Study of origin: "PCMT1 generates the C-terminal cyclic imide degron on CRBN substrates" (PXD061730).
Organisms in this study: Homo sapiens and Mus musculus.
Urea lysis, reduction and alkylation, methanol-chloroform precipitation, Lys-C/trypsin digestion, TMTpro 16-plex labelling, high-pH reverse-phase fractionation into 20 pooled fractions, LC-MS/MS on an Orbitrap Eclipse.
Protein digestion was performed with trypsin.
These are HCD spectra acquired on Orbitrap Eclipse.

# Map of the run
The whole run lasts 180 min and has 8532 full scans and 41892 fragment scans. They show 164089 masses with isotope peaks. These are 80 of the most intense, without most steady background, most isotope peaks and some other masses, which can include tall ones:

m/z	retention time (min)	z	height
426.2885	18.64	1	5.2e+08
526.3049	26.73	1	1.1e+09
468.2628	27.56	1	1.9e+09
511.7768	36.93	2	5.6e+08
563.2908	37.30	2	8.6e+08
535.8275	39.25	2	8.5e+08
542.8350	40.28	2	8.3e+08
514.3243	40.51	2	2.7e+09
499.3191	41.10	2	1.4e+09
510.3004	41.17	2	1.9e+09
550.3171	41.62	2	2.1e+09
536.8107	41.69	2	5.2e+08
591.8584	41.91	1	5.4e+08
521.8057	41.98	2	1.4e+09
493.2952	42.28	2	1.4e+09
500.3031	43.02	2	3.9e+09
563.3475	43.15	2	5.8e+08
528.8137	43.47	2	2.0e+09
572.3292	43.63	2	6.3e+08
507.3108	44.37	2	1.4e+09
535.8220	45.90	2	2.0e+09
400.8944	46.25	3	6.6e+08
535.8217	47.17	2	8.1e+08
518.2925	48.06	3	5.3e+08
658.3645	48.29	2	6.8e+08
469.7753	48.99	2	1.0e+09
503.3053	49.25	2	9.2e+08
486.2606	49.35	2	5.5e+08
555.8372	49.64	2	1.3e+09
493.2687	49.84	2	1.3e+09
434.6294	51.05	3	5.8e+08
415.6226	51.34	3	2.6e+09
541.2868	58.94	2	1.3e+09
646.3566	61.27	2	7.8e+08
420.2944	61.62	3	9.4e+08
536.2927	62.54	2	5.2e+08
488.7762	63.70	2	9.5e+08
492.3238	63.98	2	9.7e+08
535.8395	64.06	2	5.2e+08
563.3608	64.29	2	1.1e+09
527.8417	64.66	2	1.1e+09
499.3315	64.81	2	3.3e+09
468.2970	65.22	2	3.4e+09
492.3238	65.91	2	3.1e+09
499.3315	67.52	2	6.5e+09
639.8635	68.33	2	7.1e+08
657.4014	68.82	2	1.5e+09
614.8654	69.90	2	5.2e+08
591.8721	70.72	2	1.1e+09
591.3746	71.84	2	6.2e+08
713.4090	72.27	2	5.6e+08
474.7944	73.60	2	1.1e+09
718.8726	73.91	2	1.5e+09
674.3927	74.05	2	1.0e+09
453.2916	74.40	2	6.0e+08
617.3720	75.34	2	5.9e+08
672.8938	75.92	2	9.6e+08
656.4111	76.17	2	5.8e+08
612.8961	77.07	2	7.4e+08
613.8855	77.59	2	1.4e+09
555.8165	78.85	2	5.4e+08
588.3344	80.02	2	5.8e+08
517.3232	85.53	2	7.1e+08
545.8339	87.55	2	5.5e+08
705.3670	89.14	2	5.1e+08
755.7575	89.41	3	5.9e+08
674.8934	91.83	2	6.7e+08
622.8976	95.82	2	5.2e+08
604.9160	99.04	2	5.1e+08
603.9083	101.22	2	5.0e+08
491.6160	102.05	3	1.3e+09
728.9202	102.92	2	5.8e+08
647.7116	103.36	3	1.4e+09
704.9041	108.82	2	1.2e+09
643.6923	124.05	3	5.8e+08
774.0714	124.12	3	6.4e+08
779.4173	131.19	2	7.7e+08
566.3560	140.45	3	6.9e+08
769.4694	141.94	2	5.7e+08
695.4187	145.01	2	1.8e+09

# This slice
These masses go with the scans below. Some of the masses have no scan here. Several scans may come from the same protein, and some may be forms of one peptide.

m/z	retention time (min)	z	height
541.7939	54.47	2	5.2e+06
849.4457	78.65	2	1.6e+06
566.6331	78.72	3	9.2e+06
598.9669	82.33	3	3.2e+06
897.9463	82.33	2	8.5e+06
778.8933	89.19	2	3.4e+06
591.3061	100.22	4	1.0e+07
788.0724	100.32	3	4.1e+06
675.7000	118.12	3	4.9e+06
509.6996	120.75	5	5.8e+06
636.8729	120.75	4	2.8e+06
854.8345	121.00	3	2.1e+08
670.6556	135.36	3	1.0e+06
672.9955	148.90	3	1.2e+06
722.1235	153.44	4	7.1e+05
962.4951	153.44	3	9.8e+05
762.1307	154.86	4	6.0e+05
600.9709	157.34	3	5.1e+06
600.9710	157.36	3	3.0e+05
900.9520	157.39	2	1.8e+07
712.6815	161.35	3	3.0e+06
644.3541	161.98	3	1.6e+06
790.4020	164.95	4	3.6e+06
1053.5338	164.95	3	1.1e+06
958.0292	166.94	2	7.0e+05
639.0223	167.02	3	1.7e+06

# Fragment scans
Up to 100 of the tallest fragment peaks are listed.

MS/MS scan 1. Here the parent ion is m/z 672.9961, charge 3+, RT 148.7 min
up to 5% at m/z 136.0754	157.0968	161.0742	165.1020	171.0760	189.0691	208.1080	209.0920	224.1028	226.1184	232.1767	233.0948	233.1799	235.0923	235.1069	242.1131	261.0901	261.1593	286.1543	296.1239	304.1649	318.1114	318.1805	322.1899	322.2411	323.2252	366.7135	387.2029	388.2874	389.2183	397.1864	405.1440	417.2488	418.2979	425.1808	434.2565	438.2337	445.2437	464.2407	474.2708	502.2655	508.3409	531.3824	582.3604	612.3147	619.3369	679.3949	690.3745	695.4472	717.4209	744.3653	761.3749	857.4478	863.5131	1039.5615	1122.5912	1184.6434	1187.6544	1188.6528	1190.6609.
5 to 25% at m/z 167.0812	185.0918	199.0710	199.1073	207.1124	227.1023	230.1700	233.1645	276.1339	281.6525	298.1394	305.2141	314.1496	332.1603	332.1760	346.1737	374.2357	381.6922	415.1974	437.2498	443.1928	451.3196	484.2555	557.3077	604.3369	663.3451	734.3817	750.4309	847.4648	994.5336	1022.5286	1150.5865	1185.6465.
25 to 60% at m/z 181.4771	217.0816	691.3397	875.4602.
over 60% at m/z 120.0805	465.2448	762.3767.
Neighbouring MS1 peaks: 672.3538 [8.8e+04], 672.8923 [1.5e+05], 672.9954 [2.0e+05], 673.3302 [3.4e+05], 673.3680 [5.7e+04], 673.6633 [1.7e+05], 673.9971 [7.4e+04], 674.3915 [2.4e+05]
Annotation:
- y2 +ES, 235.0923
- b1 +(tmtpro)-C(cam), 465.2448
- b3 +PE, 691.3397
- b4 +A, 762.3767
- b5 +L, 875.4602
- b6 +F, 1022.5286
- b7 +Q, 1150.5865
- y2-H2O, 217.0816
- y4-H2O, 405.1440
- b4-H2O, 744.3653
- b5-H2O, 857.4478
- a1, 437.2498
- a3, 663.3451
- a4, 734.3817
- a5, 847.4648
- a6, 994.5336
- a7, 1122.5912
- int PS-CO, 157.0968
- int GM-CO, 161.0742
- int PS-H2O, 167.0812
- int PS, 185.0918
- int GM, 189.0691
- int PE-CO, 199.1073
- int SF-CO, 207.1124
- int PE-H2O, 209.0920
- int QP, 226.1184
- int PE, 227.1023
- int ME-CO, 233.0948
- int LF-CO, 233.1645
- int SF, 235.1069
- int ME, 261.0901
- int LF, 261.1593
- int FQ, 276.1339
- int PEA, 298.1394
- int PSF-H2O, 314.1496
- int GME, 318.1114
- int FLG, 318.1805
- int PSF, 332.1603
- int LFQ, 389.2183
- int PSFL, 445.2437
- int PSFLG, 502.2655
- immonium F, 120.0805
- cleaved tag, 305.2141
Assignment: (tmtpro)-C(cam)PEALFQPSFLGMES, 99%
Protein: Actin, cytoplasmic 1 (Actb, P60710) (or a close relative)

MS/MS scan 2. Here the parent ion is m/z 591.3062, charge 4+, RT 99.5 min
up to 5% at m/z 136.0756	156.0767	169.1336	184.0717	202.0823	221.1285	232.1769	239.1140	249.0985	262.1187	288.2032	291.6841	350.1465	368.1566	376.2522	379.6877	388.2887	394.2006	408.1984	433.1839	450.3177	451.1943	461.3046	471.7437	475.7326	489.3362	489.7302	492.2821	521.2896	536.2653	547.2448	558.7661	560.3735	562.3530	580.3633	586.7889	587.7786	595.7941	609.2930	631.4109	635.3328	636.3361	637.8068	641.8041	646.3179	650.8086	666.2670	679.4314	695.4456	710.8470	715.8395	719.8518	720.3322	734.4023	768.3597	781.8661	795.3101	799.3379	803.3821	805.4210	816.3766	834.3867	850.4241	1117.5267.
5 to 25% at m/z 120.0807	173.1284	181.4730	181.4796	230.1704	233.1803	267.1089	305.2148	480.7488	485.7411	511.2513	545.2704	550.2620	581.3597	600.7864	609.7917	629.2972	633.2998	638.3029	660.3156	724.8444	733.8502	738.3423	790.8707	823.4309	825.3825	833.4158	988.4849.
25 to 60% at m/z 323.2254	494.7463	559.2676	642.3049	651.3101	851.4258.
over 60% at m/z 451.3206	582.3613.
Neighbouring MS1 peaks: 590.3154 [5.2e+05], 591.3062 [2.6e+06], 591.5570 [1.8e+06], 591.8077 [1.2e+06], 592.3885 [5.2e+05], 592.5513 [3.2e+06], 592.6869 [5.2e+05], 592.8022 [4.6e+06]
Annotation:
- y1 +K(tmtpro), 451.3206
- y2 +M, 582.3613
- y2(2+), 291.6841
- y3 +I, 695.4456
- b2 +(tmtpro)-ES, 521.2896
- b4 +C(cam)G, 738.3423
- b5 +I, 851.4258
- b6 +H, 988.4849
- b6(2+), 494.7463
- b7 +E, 1117.5267
- b7(2+), 559.2676
- b8(2+) +T, 609.7917
- b9(2+) +T, 660.3156
- b10(2+) +F, 733.8502
- b11(2+) +N, 790.8707
- b12(2+) +S, 834.3867
- b4-H2O, 720.3322
- b5-H2O, 833.4158
- b6-H2O(2+), 485.7411
- b7-H2O(2+), 550.2620
- b8-H2O(2+), 600.7864
- b9-H2O(2+), 651.3101
- b10-H2O(2+), 724.8444
- b11-H2O(2+), 781.8661
- b12-H2O(2+), 825.3825
- a5, 823.4309
- int NS-H2O, 184.0717
- int NS, 202.0823
- int HE-CO, 239.1140
- int HE-H2O, 249.0985
- int FN, 262.1187
- int HE, 267.1089
- int HET-H2O, 350.1465
- int HET, 368.1566
- immonium F, 120.0807
- cleaved tag, 305.2148
Assignment: (tmtpro)-ESC(cam)GIHETTFNSIMK(tmtpro), 99%
Protein: Actin, cytoplasmic 1 (Actb, P60710) (or a close relative)

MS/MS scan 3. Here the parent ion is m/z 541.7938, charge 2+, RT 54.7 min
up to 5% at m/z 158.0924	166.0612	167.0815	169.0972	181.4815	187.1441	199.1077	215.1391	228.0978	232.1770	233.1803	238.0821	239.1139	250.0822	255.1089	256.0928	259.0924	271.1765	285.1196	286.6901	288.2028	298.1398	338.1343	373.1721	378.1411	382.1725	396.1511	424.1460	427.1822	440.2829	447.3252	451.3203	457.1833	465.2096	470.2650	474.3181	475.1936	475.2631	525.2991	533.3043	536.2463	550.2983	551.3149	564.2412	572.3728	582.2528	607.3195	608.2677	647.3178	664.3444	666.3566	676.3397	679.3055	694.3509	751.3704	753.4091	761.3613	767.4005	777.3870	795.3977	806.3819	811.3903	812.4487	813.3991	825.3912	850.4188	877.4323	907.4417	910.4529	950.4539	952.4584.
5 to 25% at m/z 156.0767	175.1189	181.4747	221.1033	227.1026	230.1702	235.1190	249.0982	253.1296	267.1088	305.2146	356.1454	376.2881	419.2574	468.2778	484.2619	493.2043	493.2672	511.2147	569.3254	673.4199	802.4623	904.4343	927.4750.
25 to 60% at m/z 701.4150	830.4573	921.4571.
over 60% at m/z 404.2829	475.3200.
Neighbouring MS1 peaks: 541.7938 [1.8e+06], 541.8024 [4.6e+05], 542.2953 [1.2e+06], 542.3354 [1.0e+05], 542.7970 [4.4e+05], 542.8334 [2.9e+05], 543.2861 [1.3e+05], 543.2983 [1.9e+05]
Annotation:
- y2 +HP, 253.1296
- y3 +E, 382.1725
- y4 +E, 511.2147
- y5 +P, 608.2677
- y6 +A, 679.3055
- b1 +(tmtpro)-V, 404.2829
- b2 +A, 475.3200
- b3 +P, 572.3728
- b4 +E, 701.4150
- b5 +E, 830.4573
- b6(2+) +H, 484.2619
- y2-H2O, 235.1190
- y4-H2O, 493.2043
- b5-H2O, 812.4487
- a1, 376.2881
- a2, 447.3252
- a4, 673.4199
- a5, 802.4623
- int AP, 169.0972
- int PE-CO, 199.1077
- int PE, 227.1026
- int EH-CO, 239.1139
- int EH-H2O, 249.0982
- int EE, 259.0924
- int EH, 267.1088
- int APE, 298.1398
- int PEE-H2O, 338.1343
- int PEE, 356.1454
- int EEH-H2O, 378.1411
- int EEH, 396.1511
- int APEE, 427.1822
- cleaved tag, 305.2146
Assignment: (tmtpro)-VAPEEHP, 99%
Protein: Actin, cytoplasmic 1 (Actb, P60710) (or a close relative)

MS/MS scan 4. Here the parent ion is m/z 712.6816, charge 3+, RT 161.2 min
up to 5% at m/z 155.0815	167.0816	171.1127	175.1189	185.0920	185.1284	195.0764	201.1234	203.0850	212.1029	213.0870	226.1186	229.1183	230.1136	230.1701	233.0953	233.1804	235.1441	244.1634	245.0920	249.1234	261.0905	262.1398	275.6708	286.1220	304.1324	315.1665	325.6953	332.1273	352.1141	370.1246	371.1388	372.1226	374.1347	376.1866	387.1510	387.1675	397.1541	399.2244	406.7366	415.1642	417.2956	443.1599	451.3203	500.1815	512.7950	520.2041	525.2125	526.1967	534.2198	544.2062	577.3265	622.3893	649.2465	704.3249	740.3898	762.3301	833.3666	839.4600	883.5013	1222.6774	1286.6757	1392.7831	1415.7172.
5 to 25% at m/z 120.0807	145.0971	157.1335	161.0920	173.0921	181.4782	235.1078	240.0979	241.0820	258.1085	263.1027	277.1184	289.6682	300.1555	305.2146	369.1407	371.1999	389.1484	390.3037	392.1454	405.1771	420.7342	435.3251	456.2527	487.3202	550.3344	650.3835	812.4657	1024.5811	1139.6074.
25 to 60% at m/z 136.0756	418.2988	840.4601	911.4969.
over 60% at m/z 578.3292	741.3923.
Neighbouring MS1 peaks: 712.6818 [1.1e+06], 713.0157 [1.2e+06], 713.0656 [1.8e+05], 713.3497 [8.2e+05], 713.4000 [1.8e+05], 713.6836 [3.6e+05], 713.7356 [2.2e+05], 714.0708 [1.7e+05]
Annotation:
- y2 +AA, 161.0920
- y3 +T, 262.1398
- b1 +(tmtpro)-L, 418.2988
- b2 +C(cam), 578.3292
- b3 +Y, 741.3923
- b4 +V, 840.4601
- b5 +A, 911.4969
- b6 +L, 1024.5811
- b7 +D, 1139.6074
- b8 +F, 1286.6757
- b9 +E, 1415.7172
- y4-H2O, 315.1665
- a1, 390.3037
- a2, 550.3344
- a4, 812.4657
- a5, 883.5013
- int AT-CO, 145.0971
- int AT-H2O, 155.0815
- int AL-CO, 157.1335
- int VA, 171.1127
- int AT, 173.0921
- int AL, 185.1284
- int LD-CO, 201.1234
- int MA, 203.0850
- int LD, 229.1183
- int EQ-CO, 230.1136
- int EM-CO, 233.0953
- int DF-CO, 235.1078
- int EQ-H2O, 240.0979
- int FE-CO, 249.1234
- int EQ, 258.1085
- int EM, 261.0905
- int DF, 263.1027
- int FE, 277.1184
- int MAT-H2O, 286.1220
- int ALD, 300.1555
- int MAT, 304.1324
- int EMA, 332.1273
- int EQE-H2O, 369.1407
- int QEM-H2O, 371.1388
- int DFE-H2O, 374.1347
- int LDF, 376.1866
- int EQE, 387.1510
- int FEQ-H2O, 387.1675
- int QEM, 389.1484
- int DFE, 392.1454
- int VALD, 399.2244
- int FEQ, 405.1771
- int DFEQ, 520.2041
- int FEQE, 534.2198
- immonium F, 120.0807
- immonium Y, 136.0756
- cleaved tag, 305.2146
Assignment: (tmtpro)-LC(cam)YVALDFEQEMATAA, 99%
Protein: Actin, cytoplasmic 1 (Actb, P60710) (or a close relative)

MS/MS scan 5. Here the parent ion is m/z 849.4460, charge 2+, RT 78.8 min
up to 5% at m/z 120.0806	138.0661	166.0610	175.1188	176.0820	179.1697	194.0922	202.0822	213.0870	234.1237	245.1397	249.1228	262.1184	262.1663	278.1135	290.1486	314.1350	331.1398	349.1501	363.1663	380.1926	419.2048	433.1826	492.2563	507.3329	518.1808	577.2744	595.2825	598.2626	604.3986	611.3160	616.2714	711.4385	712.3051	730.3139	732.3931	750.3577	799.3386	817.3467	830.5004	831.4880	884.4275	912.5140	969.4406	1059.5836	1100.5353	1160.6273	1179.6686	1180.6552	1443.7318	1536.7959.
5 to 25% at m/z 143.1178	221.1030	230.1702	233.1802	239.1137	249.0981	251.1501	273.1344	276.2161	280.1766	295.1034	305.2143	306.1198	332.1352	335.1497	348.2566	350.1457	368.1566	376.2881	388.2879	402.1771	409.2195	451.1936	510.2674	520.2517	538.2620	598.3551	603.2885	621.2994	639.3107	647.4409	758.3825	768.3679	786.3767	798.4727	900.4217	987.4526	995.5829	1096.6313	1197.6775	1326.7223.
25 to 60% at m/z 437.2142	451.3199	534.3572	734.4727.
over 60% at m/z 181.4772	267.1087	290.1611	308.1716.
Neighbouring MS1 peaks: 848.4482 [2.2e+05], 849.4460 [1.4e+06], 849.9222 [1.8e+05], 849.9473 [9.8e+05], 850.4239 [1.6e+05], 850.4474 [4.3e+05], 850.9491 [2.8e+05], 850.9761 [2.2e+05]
Annotation:
- y1 +K(tmtpro), 451.3199
- y2 +M(ox), 598.3551
- y3 +I, 711.4385
- y4 +S, 798.4727
- y5 +N, 912.5140
- y6 +F, 1059.5836
- y7 +T, 1160.6273
- b3 +GIH, 308.1716
- b4 +E, 437.2142
- b5 +T, 538.2620
- b6 +T, 639.3107
- b7 +F, 786.3767
- b8 +N, 900.4217
- b9 +S, 987.4526
- b10 +I, 1100.5353
- y2-CH4SO, 534.3572
- y3-CH4SO, 647.4409
- y4-CH4SO, 734.4727
- y6-CH4SO, 995.5829
- y7-CH4SO, 1096.6313
- y8-CH4SO, 1197.6775
- y9-CH4SO, 1326.7223
- b3-H2O, 290.1611
- b4-H2O, 419.2048
- b5-H2O, 520.2517
- b6-H2O, 621.2994
- b7-H2O, 768.3679
- b9-H2O, 969.4406
- a2, 143.1178
- a3, 280.1766
- a4, 409.2195
- a5, 510.2674
- a6, 611.3160
- a7, 758.3825
- int FNS-H2O, 331.1398
- int FNS, 349.1501
- int HET-H2O, 350.1457
- int TFN, 363.1663
- int HET, 368.1566
- int IHE, 380.1926
- immonium F, 120.0806
- cleaved tag, 305.2143
Assignment: GIHETTFNSIM(ox)K(tmtpro), 99%
Protein: Actin, cytoplasmic 1 (Actb, P60710) (or a close relative)

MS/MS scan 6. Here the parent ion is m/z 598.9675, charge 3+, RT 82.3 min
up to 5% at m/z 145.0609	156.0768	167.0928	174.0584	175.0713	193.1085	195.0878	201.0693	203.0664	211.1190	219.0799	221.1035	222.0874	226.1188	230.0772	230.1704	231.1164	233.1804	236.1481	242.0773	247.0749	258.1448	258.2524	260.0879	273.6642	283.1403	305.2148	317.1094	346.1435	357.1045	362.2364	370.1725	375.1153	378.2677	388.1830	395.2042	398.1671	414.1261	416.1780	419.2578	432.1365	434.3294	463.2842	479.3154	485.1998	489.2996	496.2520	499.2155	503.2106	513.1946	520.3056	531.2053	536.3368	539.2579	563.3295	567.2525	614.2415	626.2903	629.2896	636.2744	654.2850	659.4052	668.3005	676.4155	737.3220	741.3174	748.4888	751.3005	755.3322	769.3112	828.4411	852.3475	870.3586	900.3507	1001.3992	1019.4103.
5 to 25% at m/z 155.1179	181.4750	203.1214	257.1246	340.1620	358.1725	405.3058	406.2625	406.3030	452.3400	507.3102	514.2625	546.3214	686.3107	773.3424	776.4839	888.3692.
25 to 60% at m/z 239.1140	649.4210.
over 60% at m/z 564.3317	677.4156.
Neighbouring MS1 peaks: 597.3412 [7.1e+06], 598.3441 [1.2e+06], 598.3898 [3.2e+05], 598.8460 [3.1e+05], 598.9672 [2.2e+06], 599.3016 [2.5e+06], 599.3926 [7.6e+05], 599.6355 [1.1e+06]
Annotation:
- y2 +HT, 257.1246
- y3 +T, 358.1725
- y5 +GV, 514.2625
- y6 +D, 629.2896
- y7 +G, 686.3107
- y8 +S, 773.3424
- y9 +D, 888.3692
- y10 +M, 1019.4103
- b1 +(tmtpro)-T, 406.2625
- b2 +T, 507.3102
- b3 +G, 564.3317
- b4 +I, 677.4156
- b5 +V, 776.4839
- y2-H2O, 239.1140
- y3-H2O, 340.1620
- y5-H2O, 496.2520
- y7-H2O, 668.3005
- y8-H2O, 755.3322
- y9-H2O, 870.3586
- y10-H2O, 1001.3992
- b2-H2O, 489.2996
- b3-H2O, 546.3214
- b4-H2O, 659.4052
- a1, 378.2677
- a2, 479.3154
- a3, 536.3368
- a4, 649.4210
- a5, 748.4888
- int SG, 145.0609
- int DS-CO, 175.0713
- int DS, 203.0664
- int VM-CO, 203.1214
- int MD-CO, 219.0799
- int GDG, 230.0772
- int VM, 231.1164
- int DSG-H2O, 242.0773
- int MD, 247.0749
- int GVT, 258.1448
- int DSG, 260.0879
- int SGDG, 317.1094
- int VMD, 346.1435
- int DSGD, 375.1153
- int GVTH, 395.2042
- cleaved tag, 305.2148
Assignment: (tmtpro)-TTGIVMDSGDGVTHT, 99%
Protein: Actin, cytoplasmic 1 (Actb, P60710) (or a close relative)

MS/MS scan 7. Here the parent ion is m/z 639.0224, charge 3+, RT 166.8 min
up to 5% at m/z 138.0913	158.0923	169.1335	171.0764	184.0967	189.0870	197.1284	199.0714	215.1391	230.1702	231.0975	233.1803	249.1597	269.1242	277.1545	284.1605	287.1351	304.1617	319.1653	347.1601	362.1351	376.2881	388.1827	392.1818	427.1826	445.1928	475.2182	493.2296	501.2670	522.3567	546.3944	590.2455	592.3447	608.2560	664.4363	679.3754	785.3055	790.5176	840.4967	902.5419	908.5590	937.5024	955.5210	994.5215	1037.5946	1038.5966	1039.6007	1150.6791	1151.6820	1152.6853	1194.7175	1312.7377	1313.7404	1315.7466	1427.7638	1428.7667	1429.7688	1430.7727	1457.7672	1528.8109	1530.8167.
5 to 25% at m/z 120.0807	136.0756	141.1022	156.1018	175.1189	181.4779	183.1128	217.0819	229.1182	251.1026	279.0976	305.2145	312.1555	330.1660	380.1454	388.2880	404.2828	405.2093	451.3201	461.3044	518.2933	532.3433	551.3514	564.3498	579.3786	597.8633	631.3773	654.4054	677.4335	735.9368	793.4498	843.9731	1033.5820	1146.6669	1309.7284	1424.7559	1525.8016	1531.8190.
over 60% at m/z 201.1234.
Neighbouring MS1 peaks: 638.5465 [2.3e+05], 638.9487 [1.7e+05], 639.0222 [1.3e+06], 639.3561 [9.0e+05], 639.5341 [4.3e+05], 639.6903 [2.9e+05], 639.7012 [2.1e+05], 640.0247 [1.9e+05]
Annotation:
- y1 +R, 175.1189
- y2 +E, 304.1617
- y3 +T, 405.2093
- y4 +L, 518.2933
- y5 +I, 631.3773
- y6(2+) +K(tmtpro), 532.3433
- y7 +M, 1194.7175
- y7(2+), 597.8633
- y8(2+) +L, 654.4054
- y9(2+) +Y, 735.9368
- y10(2+) +D, 793.4498
- y11(2+) +T, 843.9731
- b2 +DL, 229.1182
- b3 +T, 330.1660
- b4 +D, 445.1928
- b5 +Y, 608.2560
- y1-NH3, 158.0923
- y2-NH3, 287.1351
- y3-NH3, 388.1827
- y4-NH3, 501.2670
- b3-H2O, 312.1555
- b4-H2O, 427.1826
- b5-H2O, 590.2455
- a2, 201.1234
- int TD-CO, 189.0870
- int LT-H2O, 197.1284
- int TD-H2O, 199.0714
- int LT, 215.1391
- int TD, 217.0819
- int TE, 231.0975
- int YL-CO, 249.1597
- int DY-CO, 251.1026
- int YL, 277.1545
- int DY, 279.0976
- int TDY-H2O, 362.1351
- int TDY, 380.1454
- int DYL, 392.1818
- int LTDY, 493.2296
- int K(tmtpro)I, 546.3944
- int MK(tmtpro), 564.3498
- int LMK(tmtpro), 677.4335
- int LMK(tmtpro)I, 790.5176
- int YLMK(tmtpro), 840.4967
- immonium Y, 136.0756
- cleaved tag, 305.2145
Assignment: DLTDYLMK(tmtpro)ILTER, 99%
Protein: Actin, cytoplasmic 1 (Actb, P60710) (or a close relative)

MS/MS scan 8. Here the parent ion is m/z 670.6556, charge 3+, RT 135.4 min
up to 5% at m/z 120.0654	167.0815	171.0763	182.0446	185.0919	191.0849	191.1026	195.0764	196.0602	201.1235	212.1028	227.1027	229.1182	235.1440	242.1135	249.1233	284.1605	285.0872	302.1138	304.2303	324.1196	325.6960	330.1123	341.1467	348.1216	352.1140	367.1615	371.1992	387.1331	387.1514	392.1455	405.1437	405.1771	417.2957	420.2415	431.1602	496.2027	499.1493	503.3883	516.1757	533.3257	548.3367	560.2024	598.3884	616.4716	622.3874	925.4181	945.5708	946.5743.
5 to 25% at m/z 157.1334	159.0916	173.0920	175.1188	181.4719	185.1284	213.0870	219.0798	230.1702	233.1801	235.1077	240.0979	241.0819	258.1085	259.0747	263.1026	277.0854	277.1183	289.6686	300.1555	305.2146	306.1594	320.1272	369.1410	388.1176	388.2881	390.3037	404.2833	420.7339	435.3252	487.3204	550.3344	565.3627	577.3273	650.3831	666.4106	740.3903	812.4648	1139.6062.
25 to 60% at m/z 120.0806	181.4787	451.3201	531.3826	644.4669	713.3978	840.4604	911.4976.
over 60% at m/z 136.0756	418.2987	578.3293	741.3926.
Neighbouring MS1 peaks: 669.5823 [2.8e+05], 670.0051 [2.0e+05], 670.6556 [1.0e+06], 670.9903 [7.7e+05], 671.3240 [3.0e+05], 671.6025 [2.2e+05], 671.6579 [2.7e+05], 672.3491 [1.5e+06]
Against scan 4, this peptide measures about 126.08 Da lighter. Recurring here: that scan's b1, b2, b3, b4, b5 and b7.
Annotation:
- y1 +T, 120.0654
- y2 +A, 191.1026
- b1 +(tmtpro)-L, 418.2987
- b2 +C(cam), 578.3293
- b3 +Y, 741.3926
- b4 +V, 840.4604
- b5 +A, 911.4976
- b7 +LD, 1139.6062
- y2-H2O, 173.0920
- y3-H2O, 320.1272
- a1, 390.3037
- a2, 550.3344
- a3, 713.3978
- a4, 812.4648
- int AL-CO, 157.1334
- int AL, 185.1284
- int M(ox)A-CO, 191.0849
- int LD-CO, 201.1235
- int M(ox)A, 219.0798
- int LD, 229.1182
- int DF-CO, 235.1077
- int EQ-H2O, 240.0979
- int FE-CO, 249.1233
- int EQ, 258.1085
- int EM(ox)-H2O, 259.0747
- int DF, 263.1026
- int EM(ox), 277.0854
- int FE, 277.1183
- int ALD, 300.1555
- int EM(ox)A-H2O, 330.1123
- int EM(ox)A, 348.1216
- int EQE-H2O, 369.1410
- int QEM(ox)-H2O, 387.1331
- int EQE, 387.1514
- int DFE, 392.1455
- int QEM(ox), 405.1437
- int FEQ, 405.1771
- immonium F, 120.0806
- immonium Y, 136.0756
- cleaved tag, 305.2146
Assignment: (tmtpro)-LC(cam)YVALDFEQEM(ox)AT, 99%
Protein: Actin, cytoplasmic 1 (Actb, P60710) (or a close relative)

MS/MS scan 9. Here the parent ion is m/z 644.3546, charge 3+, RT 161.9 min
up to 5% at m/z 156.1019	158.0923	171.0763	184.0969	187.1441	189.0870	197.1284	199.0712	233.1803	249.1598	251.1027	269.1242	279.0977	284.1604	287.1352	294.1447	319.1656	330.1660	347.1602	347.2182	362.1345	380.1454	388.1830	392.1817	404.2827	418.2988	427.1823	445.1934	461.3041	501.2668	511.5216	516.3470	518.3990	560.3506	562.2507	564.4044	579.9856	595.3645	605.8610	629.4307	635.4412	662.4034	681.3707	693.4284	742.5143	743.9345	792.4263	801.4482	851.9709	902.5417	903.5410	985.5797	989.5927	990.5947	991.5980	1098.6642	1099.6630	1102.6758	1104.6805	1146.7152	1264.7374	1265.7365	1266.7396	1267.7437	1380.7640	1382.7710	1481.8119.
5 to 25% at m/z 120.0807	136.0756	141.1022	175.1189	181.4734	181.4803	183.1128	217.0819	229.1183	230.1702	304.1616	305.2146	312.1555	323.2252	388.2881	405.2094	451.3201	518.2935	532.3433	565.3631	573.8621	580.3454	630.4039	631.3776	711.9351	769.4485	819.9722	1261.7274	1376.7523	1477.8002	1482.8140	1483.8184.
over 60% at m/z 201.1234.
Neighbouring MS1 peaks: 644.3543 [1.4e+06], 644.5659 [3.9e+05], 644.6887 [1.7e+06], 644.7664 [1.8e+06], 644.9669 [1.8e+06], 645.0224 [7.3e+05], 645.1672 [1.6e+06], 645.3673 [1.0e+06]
Compared with scan 7, this peptide measures about 16.00 Da heavier. Recurring here: that scan's b3, b4, y1, y2, y3, y4, y5 and y6(2+). Moved by the same mass, divided by the ion's charge: scan 7's y7(2+) to 605.8610, y8(2+) to 662.4034, y9(2+) to 743.9345, y10(2+) to 801.4482, y11(2+) to 851.9709.
Annotation:
- y1 +R, 175.1189
- y2 +E, 304.1616
- y3 +T, 405.2094
- y4 +L, 518.2935
- y5 +I, 631.3776
- y6(2+) +K(tmtpro), 532.3433
- y7(2+) +M(ox), 605.8610
- y8(2+) +L, 662.4034
- y9(2+) +Y, 743.9345
- y10(2+) +D, 801.4482
- y11(2+) +T, 851.9709
- b2 +DL, 229.1183
- b3 +T, 330.1660
- b4 +D, 445.1934
- y1-NH3, 158.0923
- y2-NH3, 287.1352
- y3-NH3, 388.1830
- y4-NH3, 501.2668
- y7-CH4SO, 1146.7152
- y7-CH4SO(2+), 573.8621
- y8-CH4SO(2+), 630.4039
- y9-CH4SO(2+), 711.9351
- y10-CH4SO(2+), 769.4485
- y11-CH4SO(2+), 819.9722
- b3-H2O, 312.1555
- b4-H2O, 427.1823
- a2, 201.1234
- int TD-CO, 189.0870
- int TD-H2O, 199.0712
- int TD, 217.0819
- int DY-CO, 251.1027
- int DY, 279.0977
- int TDY-H2O, 362.1345
- int TDY, 380.1454
- int DYL, 392.1817
- int M(ox)K(tmtpro), 580.3454
- int LM(ox)K(tmtpro), 693.4284
- immonium Y, 136.0756
- cleaved tag, 305.2146
Assignment: DLTDYLM(ox)K(tmtpro)ILTER, 99%
Protein: Actin, cytoplasmic 1 (Actb, P60710) (or a close relative)

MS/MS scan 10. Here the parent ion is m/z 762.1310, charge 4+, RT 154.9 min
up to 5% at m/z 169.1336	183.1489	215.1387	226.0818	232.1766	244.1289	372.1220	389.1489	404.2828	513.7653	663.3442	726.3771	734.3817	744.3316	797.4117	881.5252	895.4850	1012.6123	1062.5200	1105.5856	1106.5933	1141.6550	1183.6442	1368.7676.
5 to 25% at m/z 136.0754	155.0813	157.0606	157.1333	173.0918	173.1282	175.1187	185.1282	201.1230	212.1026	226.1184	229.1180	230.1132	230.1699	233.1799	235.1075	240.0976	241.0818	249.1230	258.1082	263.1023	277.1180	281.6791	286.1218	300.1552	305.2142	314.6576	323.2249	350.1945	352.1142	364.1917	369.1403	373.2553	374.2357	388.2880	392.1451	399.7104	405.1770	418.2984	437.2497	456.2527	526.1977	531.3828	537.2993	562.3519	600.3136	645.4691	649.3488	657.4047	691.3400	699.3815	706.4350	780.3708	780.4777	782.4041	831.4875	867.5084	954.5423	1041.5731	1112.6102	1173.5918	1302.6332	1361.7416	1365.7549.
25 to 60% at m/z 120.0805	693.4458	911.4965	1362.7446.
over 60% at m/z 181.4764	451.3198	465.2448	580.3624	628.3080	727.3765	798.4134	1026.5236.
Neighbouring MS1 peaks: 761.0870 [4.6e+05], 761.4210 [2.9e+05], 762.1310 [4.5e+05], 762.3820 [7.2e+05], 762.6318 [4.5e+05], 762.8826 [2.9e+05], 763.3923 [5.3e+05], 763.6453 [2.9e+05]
Annotation:
- y1 +K(tmtpro), 451.3198
- y2 +E, 580.3624
- y3 +L, 693.4458
- y4 +S, 780.4777
- y5 +S, 867.5084
- y6 +S, 954.5423
- y7 +S, 1041.5731
- y8 +A, 1112.6102
- y9 +A, 1183.6442
- b1 +(tmtpro)-C(cam), 465.2448
- b2 +Y, 628.3080
- b3 +V, 727.3765
- b4 +A, 798.4134
- b5 +L, 911.4965
- b6 +D, 1026.5236
- b7 +F, 1173.5918
- b8 +E, 1302.6332
- y2-H2O, 562.3519
- y2-H2O(2+), 281.6791
- a1, 437.2497
- a2, 600.3136
- a3, 699.3815
- int AT-H2O, 155.0813
- int AL-CO, 157.1333
- int AT, 173.0918
- int SL-CO, 173.1282
- int AL, 185.1282
- int SL, 201.1230
- int AAS-H2O, 212.1026
- int ATA-H2O, 226.1184
- int LD, 229.1180
- int AAS, 230.1132
- int DF-CO, 235.1075
- int EQ-H2O, 240.0976
- int ATA, 244.1289
- int FE-CO, 249.1230
- int EQ, 258.1082
- int DF, 263.1023
- int FE, 277.1180
- int ALD, 300.1552
- int QEM, 389.1489
- int DFE, 392.1451
- int FEQ, 405.1770
- immonium F, 120.0805
- immonium Y, 136.0754
- cleaved tag, 305.2142
Assignment: (tmtpro)-C(cam)YVALDFEQEMATAASSSSLEK(tmtpro), 99%
Protein: Actin, cytoplasmic 1 (Actb, P60710) (or a close relative)

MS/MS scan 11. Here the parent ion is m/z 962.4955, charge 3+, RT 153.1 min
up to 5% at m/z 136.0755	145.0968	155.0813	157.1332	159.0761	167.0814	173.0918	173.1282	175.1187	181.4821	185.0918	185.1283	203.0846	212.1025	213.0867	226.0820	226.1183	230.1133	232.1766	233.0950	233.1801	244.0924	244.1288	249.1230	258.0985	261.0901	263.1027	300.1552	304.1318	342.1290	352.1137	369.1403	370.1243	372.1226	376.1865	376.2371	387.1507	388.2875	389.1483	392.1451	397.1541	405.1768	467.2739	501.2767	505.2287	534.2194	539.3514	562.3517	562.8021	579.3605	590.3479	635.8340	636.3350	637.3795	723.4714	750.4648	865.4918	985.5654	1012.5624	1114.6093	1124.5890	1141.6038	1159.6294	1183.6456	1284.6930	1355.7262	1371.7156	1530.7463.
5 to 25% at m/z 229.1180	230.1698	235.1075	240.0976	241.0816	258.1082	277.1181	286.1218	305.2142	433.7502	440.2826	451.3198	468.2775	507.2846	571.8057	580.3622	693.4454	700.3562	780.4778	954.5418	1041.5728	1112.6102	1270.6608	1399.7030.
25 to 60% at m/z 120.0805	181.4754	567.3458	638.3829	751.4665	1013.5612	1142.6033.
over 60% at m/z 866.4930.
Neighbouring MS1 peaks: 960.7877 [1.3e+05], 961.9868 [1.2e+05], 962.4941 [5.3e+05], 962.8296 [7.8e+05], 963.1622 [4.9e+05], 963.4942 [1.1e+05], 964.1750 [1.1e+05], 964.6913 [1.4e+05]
Relative to scan 10, the neutral mass is about 160.03 Da lighter. The peaks in common include scan 10's y1, y2, y3, y4, y6, y7, y8 and y9. Shifted by that mass: that scan's b2 to 468.2775 (b1 here), b3 to 567.3458 (b2 here), b4 to 638.3829 (b3 here), b5 to 751.4665 (b4 here), b6 to 866.4930 (b5 here).
Annotation:
- y1 +K(tmtpro), 451.3198
- y2 +E, 580.3622
- y3 +L, 693.4454
- y4 +S, 780.4778
- y6 +SS, 954.5418
- y7 +S, 1041.5728
- y8 +A, 1112.6102
- y9 +A, 1183.6456
- y10 +T, 1284.6930
- y11 +A, 1355.7262
- b1 +(tmtpro)-Y, 468.2775
- b2 +V, 567.3458
- b3 +A, 638.3829
- b4 +L, 751.4665
- b5 +D, 866.4930
- b6 +F, 1013.5612
- b7 +E, 1142.6033
- b8 +Q, 1270.6608
- b9 +E, 1399.7030
- b10 +M, 1530.7463
- y2-H2O, 562.3517
- b7-H2O, 1124.5890
- a1, 440.2826
- a2, 539.3514
- a4, 723.4714
- a6, 985.5654
- a7, 1114.6093
- a9, 1371.7156
- int AT-CO, 145.0968
- int AT-H2O, 155.0813
- int AL-CO, 157.1332
- int AS, 159.0761
- int AT, 173.0918
- int AL, 185.1283
- int MA, 203.0846
- int AAS-H2O, 212.1025
- int ATA-H2O, 226.1183
- int LD, 229.1180
- int AAS, 230.1133
- int EM-CO, 233.0950
- int DF-CO, 235.1075
- int EQ-H2O, 240.0976
- int ATA, 244.1288
- int FE-CO, 249.1230
- int EQ, 258.1082
- int EM, 261.0901
- int DF, 263.1027
- int FE, 277.1181
- int MAT-H2O, 286.1218
- int ALD, 300.1552
- int MAT, 304.1318
- int EQE-H2O, 369.1403
- int LDF, 376.1865
- int EQE, 387.1507
- int QEM, 389.1483
- int DFE, 392.1451
- int FEQ, 405.1768
- int LDFE, 505.2287
- int FEQE, 534.2194
- immonium F, 120.0805
- immonium Y, 136.0755
- cleaved tag, 305.2142
Assignment: (tmtpro)-YVALDFEQEMATAASSSSLEK(tmtpro), 99%
Protein: Actin, cytoplasmic 1 (Actb, P60710) (or a close relative)

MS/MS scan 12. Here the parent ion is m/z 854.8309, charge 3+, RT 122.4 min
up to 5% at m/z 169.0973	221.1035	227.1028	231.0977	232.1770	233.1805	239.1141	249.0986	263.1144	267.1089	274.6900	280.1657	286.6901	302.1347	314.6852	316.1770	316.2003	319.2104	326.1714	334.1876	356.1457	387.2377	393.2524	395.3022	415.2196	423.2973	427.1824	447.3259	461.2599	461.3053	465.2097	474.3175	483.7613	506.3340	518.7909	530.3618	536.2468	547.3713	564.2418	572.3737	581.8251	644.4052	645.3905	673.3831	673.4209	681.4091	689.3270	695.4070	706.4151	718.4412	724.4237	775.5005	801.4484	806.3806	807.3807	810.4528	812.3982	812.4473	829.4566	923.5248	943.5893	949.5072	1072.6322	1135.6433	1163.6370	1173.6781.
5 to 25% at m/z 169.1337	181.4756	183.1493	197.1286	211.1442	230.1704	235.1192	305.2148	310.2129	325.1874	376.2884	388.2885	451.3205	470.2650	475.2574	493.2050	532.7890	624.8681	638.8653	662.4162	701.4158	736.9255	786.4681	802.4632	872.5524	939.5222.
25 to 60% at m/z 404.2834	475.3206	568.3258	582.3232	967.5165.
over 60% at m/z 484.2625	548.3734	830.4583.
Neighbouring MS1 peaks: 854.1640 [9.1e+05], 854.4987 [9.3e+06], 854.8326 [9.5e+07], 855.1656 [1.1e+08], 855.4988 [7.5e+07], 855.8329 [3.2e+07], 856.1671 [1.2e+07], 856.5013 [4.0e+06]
Relative to scan 3, the neutral mass is about 1479.90 Da heavier. Shared peaks include scan 3's b1, b2, b3, b4, b5 and b6(2+).
Annotation:
- y1 +K(tmtpro), 451.3205
- y2 +P, 548.3734
- y2(2+), 274.6900
- y3 +N, 662.4162
- y4 +L, 775.5005
- y5 +P, 872.5524
- y6 +A, 943.5893
- y7 +E, 1072.6322
- y8 +T, 1173.6781
- b1 +(tmtpro)-V, 404.2834
- b2 +A, 475.3206
- b3 +P, 572.3737
- b4 +E, 701.4158
- b5 +E, 830.4583
- b6 +H, 967.5165
- b6(2+), 484.2625
- b7(2+) +P, 532.7890
- b8 +V, 1163.6370
- b8(2+), 582.3232
- b9(2+) +L, 638.8653
- b10(2+) +L, 695.4070
- b12(2+) +TE, 810.4528
- y2-H2O, 530.3618
- y3-H2O, 644.4052
- y3-NH3, 645.3905
- b5-H2O, 812.4473
- b6-H2O, 949.5072
- b6-H2O(2+), 475.2574
- b11-H2O(2+), 736.9255
- b12-H2O(2+), 801.4484
- a1, 376.2884
- a2, 447.3259
- a4, 673.4209
- a5, 802.4632
- a6, 939.5222
- a8, 1135.6433
- int AP, 169.0973
- int PV-CO, 169.1337
- int PL-CO, 183.1493
- int PV, 197.1286
- int PL, 211.1442
- int PE, 227.1028
- int TE, 231.0977
- int HP, 235.1192
- int EH-CO, 239.1141
- int EH-H2O, 249.0986
- int EH, 267.1089
- int TEA, 302.1347
- int PVL, 310.2129
- int PLN, 325.1874
- int HPV, 334.1876
- int PEE, 356.1457
- int LTEA, 415.2196
- int PVLL, 423.2973
- int APEE, 427.1824
- int PEEH, 493.2050
- int PEEHPV, 689.3270
- cleaved tag, 305.2148
Assignment: (tmtpro)-VAPEEHPVLLTEAPLNPK(tmtpro), 99%
Protein: Actin, cytoplasmic 1 (Actb, P60710) (or a close relative)

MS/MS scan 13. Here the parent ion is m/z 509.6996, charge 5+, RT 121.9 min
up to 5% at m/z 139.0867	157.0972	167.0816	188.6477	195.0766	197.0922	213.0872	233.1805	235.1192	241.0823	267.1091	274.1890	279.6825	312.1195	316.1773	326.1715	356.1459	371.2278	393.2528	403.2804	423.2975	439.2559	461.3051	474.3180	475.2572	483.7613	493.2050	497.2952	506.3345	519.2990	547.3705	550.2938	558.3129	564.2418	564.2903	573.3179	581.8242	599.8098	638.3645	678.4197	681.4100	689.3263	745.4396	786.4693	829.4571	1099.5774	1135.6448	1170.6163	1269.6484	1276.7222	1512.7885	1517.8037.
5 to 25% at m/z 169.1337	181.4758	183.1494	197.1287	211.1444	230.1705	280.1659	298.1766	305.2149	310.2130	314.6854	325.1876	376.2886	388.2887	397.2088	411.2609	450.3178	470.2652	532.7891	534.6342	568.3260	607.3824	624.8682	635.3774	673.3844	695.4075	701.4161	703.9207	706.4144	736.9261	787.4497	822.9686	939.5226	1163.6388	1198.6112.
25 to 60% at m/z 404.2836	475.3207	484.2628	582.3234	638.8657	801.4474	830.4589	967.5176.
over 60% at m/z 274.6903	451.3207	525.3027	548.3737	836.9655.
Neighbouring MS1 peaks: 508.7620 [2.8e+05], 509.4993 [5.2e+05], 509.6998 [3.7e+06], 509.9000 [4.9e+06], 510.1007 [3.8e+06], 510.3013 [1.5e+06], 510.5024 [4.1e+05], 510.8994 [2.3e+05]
Against scan 12, the neutral mass is about 18.01 Da lighter. Recurring here: scan 12's b7(2+), b8, b8(2+), b9(2+), b10(2+), y1, y2 and y2(2+). Moved by the same mass, divided by the ion's charge: scan 12's b12(2+) to 801.4474.
Annotation:
- y1 +K(tmtpro), 451.3207
- y2 +P, 548.3737
- y2(2+), 274.6903
- b1 +(tmtpro)-V, 404.2836
- b2 +A, 475.3207
- b4 +PE, 701.4161
- b5 +E, 830.4589
- b6 +H, 967.5176
- b6(2+), 484.2628
- b7(2+) +P, 532.7891
- b8 +V, 1163.6388
- b8(2+), 582.3234
- b9 +L, 1276.7222
- b9(2+), 638.8657
- b10(2+) +L, 695.4075
- b11(2+) +T(-h2o), 736.9261
- b12(2+) +E, 801.4474
- b13(2+) +A, 836.9655
- b6-H2O(2+), 475.2572
- b8-H2O(2+), 573.3179
- a1, 376.2886
- a6, 939.5226
- a8, 1135.6448
- int PV-CO, 169.1337
- int PL-CO, 183.1494
- int T(-h2o)E-H2O, 195.0766
- int PV, 197.1287
- int PL, 211.1444
- int T(-h2o)E, 213.0872
- int HP, 235.1192
- int EH, 267.1091
- int PVL, 310.2130
- int PLN, 325.1876
- int LT(-h2o)E, 326.1715
- int PEE, 356.1459
- int LT(-h2o)EA, 397.2088
- int PVLL, 423.2975
- int LLT(-h2o)E, 439.2559
- int PEEH, 493.2050
- int PVLLT(-h2o), 506.3345
- int PVLLT(-h2o)E, 635.3774
- int PEEHPV, 689.3263
- cleaved tag, 305.2149
Assignment: (tmtpro)-VAPEEHPVLLT(-h2o)EAPLNPK(tmtpro), 90%
Protein: Actin, cytoplasmic 1 (Actb, P60710) (or a close relative)

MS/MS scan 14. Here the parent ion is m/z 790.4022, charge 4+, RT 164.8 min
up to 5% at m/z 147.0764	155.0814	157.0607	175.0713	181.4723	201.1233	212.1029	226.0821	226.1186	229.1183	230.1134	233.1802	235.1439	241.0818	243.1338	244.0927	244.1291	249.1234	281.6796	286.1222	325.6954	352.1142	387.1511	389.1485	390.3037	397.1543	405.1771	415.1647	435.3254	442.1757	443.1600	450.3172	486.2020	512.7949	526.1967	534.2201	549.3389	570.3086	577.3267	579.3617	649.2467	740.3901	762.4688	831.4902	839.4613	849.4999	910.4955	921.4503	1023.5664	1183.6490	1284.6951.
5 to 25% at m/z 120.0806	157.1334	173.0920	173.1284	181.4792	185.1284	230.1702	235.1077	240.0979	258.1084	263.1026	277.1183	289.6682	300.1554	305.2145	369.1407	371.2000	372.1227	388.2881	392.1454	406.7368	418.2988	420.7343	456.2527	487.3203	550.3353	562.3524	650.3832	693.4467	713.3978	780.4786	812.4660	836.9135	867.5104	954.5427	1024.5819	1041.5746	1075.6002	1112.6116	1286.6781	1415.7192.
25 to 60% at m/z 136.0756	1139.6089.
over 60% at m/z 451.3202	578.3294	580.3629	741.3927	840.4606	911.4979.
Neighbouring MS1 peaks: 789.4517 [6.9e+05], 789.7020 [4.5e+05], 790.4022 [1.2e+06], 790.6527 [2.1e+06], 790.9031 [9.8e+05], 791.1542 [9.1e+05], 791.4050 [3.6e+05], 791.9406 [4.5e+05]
Compared with scan 10, the neutral mass is about 113.08 Da heavier. Shared peaks include that scan's y2, y3, y4, y5, y6, y7, y8 and y9. Moved by the same mass: scan 10's b1 to 578.3294 (b2 here), b2 to 741.3927 (b3 here), b3 to 840.4606 (b4 here), b4 to 911.4979 (b5 here), b5 to 1024.5819 (b6 here).
Annotation:
- y1 +K(tmtpro), 451.3202
- y2 +E, 580.3629
- y3 +L, 693.4467
- y4 +S, 780.4786
- y5 +S, 867.5104
- y6 +S, 954.5427
- y7 +S, 1041.5746
- y8 +A, 1112.6116
- y9 +A, 1183.6490
- y10 +T, 1284.6951
- b1 +(tmtpro)-L, 418.2988
- b2 +C(cam), 578.3294
- b3 +Y, 741.3927
- b4 +V, 840.4606
- b5 +A, 911.4979
- b6 +L, 1024.5819
- b7 +D, 1139.6089
- b8 +F, 1286.6781
- b9 +E, 1415.7192
- y2-H2O, 562.3524
- y2-H2O(2+), 281.6796
- y4-H2O, 762.4688
- y5-H2O, 849.4999
- y7-H2O, 1023.5664
- a1, 390.3037
- a2, 550.3353
- a3, 713.3978
- a4, 812.4660
- int SS-CO, 147.0764
- int AT-H2O, 155.0814
- int SS-H2O, 157.0607
- int AL-CO, 157.1334
- int AT, 173.0920
- int SL-CO, 173.1284
- int SS, 175.0713
- int AL, 185.1284
- int SL, 201.1233
- int AAS-H2O, 212.1029
- int ATA-H2O, 226.1186
- int LD, 229.1183
- int AAS, 230.1134
- int DF-CO, 235.1077
- int EQ-H2O, 240.0979
- int LE, 243.1338
- int ATA, 244.1291
- int FE-CO, 249.1234
- int EQ, 258.1084
- int DF, 263.1026
- int FE, 277.1183
- int ALD, 300.1554
- int EQE-H2O, 369.1407
- int EQE, 387.1511
- int QEM, 389.1485
- int DFE, 392.1454
- int FEQ, 405.1771
- int FEQE, 534.2201
- immonium F, 120.0806
- immonium Y, 136.0756
- cleaved tag, 305.2145
Assignment: (tmtpro)-LC(cam)YVALDFEQEMATAASSSSLEK(tmtpro), 99%
Protein: Actin, cytoplasmic 1 (Actb, P60710) (or a close relative)

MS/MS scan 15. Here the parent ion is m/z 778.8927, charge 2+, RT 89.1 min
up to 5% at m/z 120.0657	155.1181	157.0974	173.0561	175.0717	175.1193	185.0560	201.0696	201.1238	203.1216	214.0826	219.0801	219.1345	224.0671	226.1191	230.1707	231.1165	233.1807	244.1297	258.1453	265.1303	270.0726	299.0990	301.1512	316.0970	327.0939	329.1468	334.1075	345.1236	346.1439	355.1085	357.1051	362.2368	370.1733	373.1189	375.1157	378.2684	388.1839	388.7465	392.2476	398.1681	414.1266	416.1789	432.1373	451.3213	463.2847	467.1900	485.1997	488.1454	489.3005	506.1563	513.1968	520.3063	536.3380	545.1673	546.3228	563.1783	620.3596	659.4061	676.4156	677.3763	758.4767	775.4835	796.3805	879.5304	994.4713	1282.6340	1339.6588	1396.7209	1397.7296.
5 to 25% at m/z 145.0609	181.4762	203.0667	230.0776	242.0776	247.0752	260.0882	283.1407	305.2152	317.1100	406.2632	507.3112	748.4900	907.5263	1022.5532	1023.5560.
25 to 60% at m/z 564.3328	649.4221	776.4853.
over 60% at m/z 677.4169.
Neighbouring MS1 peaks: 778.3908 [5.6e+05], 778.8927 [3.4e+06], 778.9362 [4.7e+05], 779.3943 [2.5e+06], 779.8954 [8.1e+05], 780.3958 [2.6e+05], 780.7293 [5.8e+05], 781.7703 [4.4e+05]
Against scan 6, the neutral mass is about 238.11 Da lighter. Shared peaks include scan 6's b1, b2, b3, b4 and b5. Moved by the same mass: that scan's y3 to 120.0657 (y1 here).
Annotation:
- y1 +T, 120.0657
- y2 +V, 219.1345
- b1 +(tmtpro)-T, 406.2632
- b2 +T, 507.3112
- b3 +G, 564.3328
- b4 +I, 677.4169
- b5 +V, 776.4853
- b6 +M, 907.5263
- b7 +D, 1022.5532
- y2-H2O, 201.1238
- y3-H2O, 258.1453
- b2-H2O, 489.3005
- b3-H2O, 546.3228
- b4-H2O, 659.4061
- b5-H2O, 758.4767
- a1, 378.2684
- a3, 536.3380
- a4, 649.4221
- a5, 748.4900
- a6, 879.5304
- int SG, 145.0609
- int GV, 157.0974
- int GD, 173.0561
- int DS-CO, 175.0717
- int DS-H2O, 185.0560
- int DS, 203.0667
- int VM-CO, 203.1216
- int MD-CO, 219.0801
- int GDG, 230.0776
- int VM, 231.1165
- int DSG-H2O, 242.0776
- int MD, 247.0752
- int DSG, 260.0882
- int MDS-H2O, 316.0970
- int SGDG, 317.1100
- int GDGV, 329.1468
- int MDS, 334.1075
- int VMD, 346.1439
- int DSGD, 375.1157
- cleaved tag, 305.2152
Assignment: (tmtpro)-TTGIVMDSGDGVT, 99%
Protein: Actin, cytoplasmic 1 (Actb, P60710) (or a close relative)

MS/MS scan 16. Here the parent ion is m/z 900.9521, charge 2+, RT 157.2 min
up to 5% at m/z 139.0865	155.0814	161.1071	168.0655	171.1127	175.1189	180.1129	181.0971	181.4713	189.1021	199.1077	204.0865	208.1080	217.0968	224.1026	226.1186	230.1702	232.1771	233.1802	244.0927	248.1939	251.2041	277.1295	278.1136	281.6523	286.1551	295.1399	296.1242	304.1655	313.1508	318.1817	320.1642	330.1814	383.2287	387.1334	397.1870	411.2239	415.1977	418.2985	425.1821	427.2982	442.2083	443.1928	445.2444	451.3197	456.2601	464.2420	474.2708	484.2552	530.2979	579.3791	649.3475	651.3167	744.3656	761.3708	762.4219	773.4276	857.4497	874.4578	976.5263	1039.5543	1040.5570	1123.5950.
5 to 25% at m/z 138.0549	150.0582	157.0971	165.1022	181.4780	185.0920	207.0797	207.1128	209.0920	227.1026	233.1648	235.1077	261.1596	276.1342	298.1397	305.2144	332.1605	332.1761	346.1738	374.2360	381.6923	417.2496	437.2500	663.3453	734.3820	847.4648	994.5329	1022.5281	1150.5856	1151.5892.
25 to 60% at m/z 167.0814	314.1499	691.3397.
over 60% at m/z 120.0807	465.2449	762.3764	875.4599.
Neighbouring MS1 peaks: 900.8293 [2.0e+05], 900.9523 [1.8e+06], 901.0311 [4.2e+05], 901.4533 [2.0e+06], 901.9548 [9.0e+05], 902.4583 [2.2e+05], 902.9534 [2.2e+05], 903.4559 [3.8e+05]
Compared with scan 1, the neutral mass is about 216.08 Da lighter. Recurring here: that scan's b1, b3, b4, b5, b6 and b7.
Annotation:
- y1 +M, 150.0582
- y2 +G, 207.0797
- y3 +L, 320.1642
- y6 +PSF, 651.3167
- b1 +(tmtpro)-C(cam), 465.2449
- b3 +PE, 691.3397
- b4 +A, 762.3764
- b5 +L, 875.4599
- b6 +F, 1022.5281
- b7 +Q, 1150.5856
- y7-H2O, 761.3708
- b4-H2O, 744.3656
- b5-H2O, 857.4497
- a1, 437.2500
- a3, 663.3453
- a4, 734.3820
- a5, 847.4648
- a6, 994.5329
- int PS-CO, 157.0971
- int PS-H2O, 167.0814
- int LG, 171.1127
- int PS, 185.0920
- int PE-CO, 199.1077
- int SF-CO, 207.1128
- int PE-H2O, 209.0920
- int SF-H2O, 217.0968
- int QP, 226.1186
- int PE, 227.1026
- int LF-CO, 233.1648
- int SF, 235.1077
- int LF, 261.1596
- int FQ, 276.1342
- int QPS-H2O, 295.1399
- int PEA, 298.1397
- int QPS, 313.1508
- int PSF-H2O, 314.1499
- int FLG, 318.1817
- int PSF, 332.1605
- int PEAL, 411.2239
- int PSFL, 445.2444
- immonium F, 120.0807
- cleaved tag, 305.2144
- b7 isotope, 1151.5892
Assignment: (tmtpro)-C(cam)PEALFQPSFLGM, 99%
Protein: Actin, cytoplasmic 1 (Actb, P60710) (or a close relative)

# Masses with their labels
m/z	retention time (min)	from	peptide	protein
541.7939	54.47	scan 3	(tmtpro)-VAPEEHP	Actb (or a close relative)
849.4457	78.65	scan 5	GIHETTFNSIM(ox)K(tmtpro)	Actb (or a close relative)
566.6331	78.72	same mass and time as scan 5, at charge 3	GIHETTFNSIM(ox)K(tmtpro)	Actb (or a close relative)
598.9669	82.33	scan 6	(tmtpro)-TTGIVMDSGDGVTHT	Actb (or a close relative)
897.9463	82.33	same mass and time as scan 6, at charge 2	(tmtpro)-TTGIVMDSGDGVTHT	Actb (or a close relative)
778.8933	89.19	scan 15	(tmtpro)-TTGIVMDSGDGVT	Actb (or a close relative)
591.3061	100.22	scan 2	(tmtpro)-ESC(cam)GIHETTFNSIMK(tmtpro)	Actb (or a close relative)
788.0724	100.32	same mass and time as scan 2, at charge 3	(tmtpro)-ESC(cam)GIHETTFNSIMK(tmtpro)	Actb (or a close relative)
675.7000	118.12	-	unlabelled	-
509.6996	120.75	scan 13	(tmtpro)-VAPEEHPVLLT(-h2o)EAPLNPK(tmtpro)	Actb (or a close relative)
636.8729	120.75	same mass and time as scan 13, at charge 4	(tmtpro)-VAPEEHPVLLT(-h2o)EAPLNPK(tmtpro)	Actb (or a close relative)
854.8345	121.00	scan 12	(tmtpro)-VAPEEHPVLLTEAPLNPK(tmtpro)	Actb (or a close relative)
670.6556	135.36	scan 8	(tmtpro)-LC(cam)YVALDFEQEM(ox)AT	Actb (or a close relative)
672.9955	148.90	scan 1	(tmtpro)-C(cam)PEALFQPSFLGMES	Actb (or a close relative)
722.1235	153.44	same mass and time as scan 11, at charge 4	(tmtpro)-YVALDFEQEMATAASSSSLEK(tmtpro)	Actb (or a close relative)
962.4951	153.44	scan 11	(tmtpro)-YVALDFEQEMATAASSSSLEK(tmtpro)	Actb (or a close relative)
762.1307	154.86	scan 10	(tmtpro)-C(cam)YVALDFEQEMATAASSSSLEK(tmtpro)	Actb (or a close relative)
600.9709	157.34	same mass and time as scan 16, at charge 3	(tmtpro)-C(cam)PEALFQPSFLGM	Actb (or a close relative)
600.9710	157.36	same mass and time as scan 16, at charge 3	(tmtpro)-C(cam)PEALFQPSFLGM	Actb (or a close relative)
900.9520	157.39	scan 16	(tmtpro)-C(cam)PEALFQPSFLGM	Actb (or a close relative)
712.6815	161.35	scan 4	(tmtpro)-LC(cam)YVALDFEQEMATAA	Actb (or a close relative)
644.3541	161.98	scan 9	DLTDYLM(ox)K(tmtpro)ILTER	Actb (or a close relative)
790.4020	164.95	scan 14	(tmtpro)-LC(cam)YVALDFEQEMATAASSSSLEK(tmtpro)	Actb (or a close relative)
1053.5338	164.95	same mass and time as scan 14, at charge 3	(tmtpro)-LC(cam)YVALDFEQEMATAASSSSLEK(tmtpro)	Actb (or a close relative)
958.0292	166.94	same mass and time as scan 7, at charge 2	DLTDYLMK(tmtpro)ILTER	Actb (or a close relative)
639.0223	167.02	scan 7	DLTDYLMK(tmtpro)ILTER	Actb (or a close relative)

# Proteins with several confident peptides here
- Scans 1, 2, 3, 4, 5, 6, 7, 8, 9, 10, 11, 12, 13, 14, 15 and 16: 14 peptides of Actin, cytoplasmic 1 (Actb, P60710). These scans cover residues 96-113, 148-162, 184-196, 216-238 and 257-284 of its 375 residues. Each could also come from a close relative.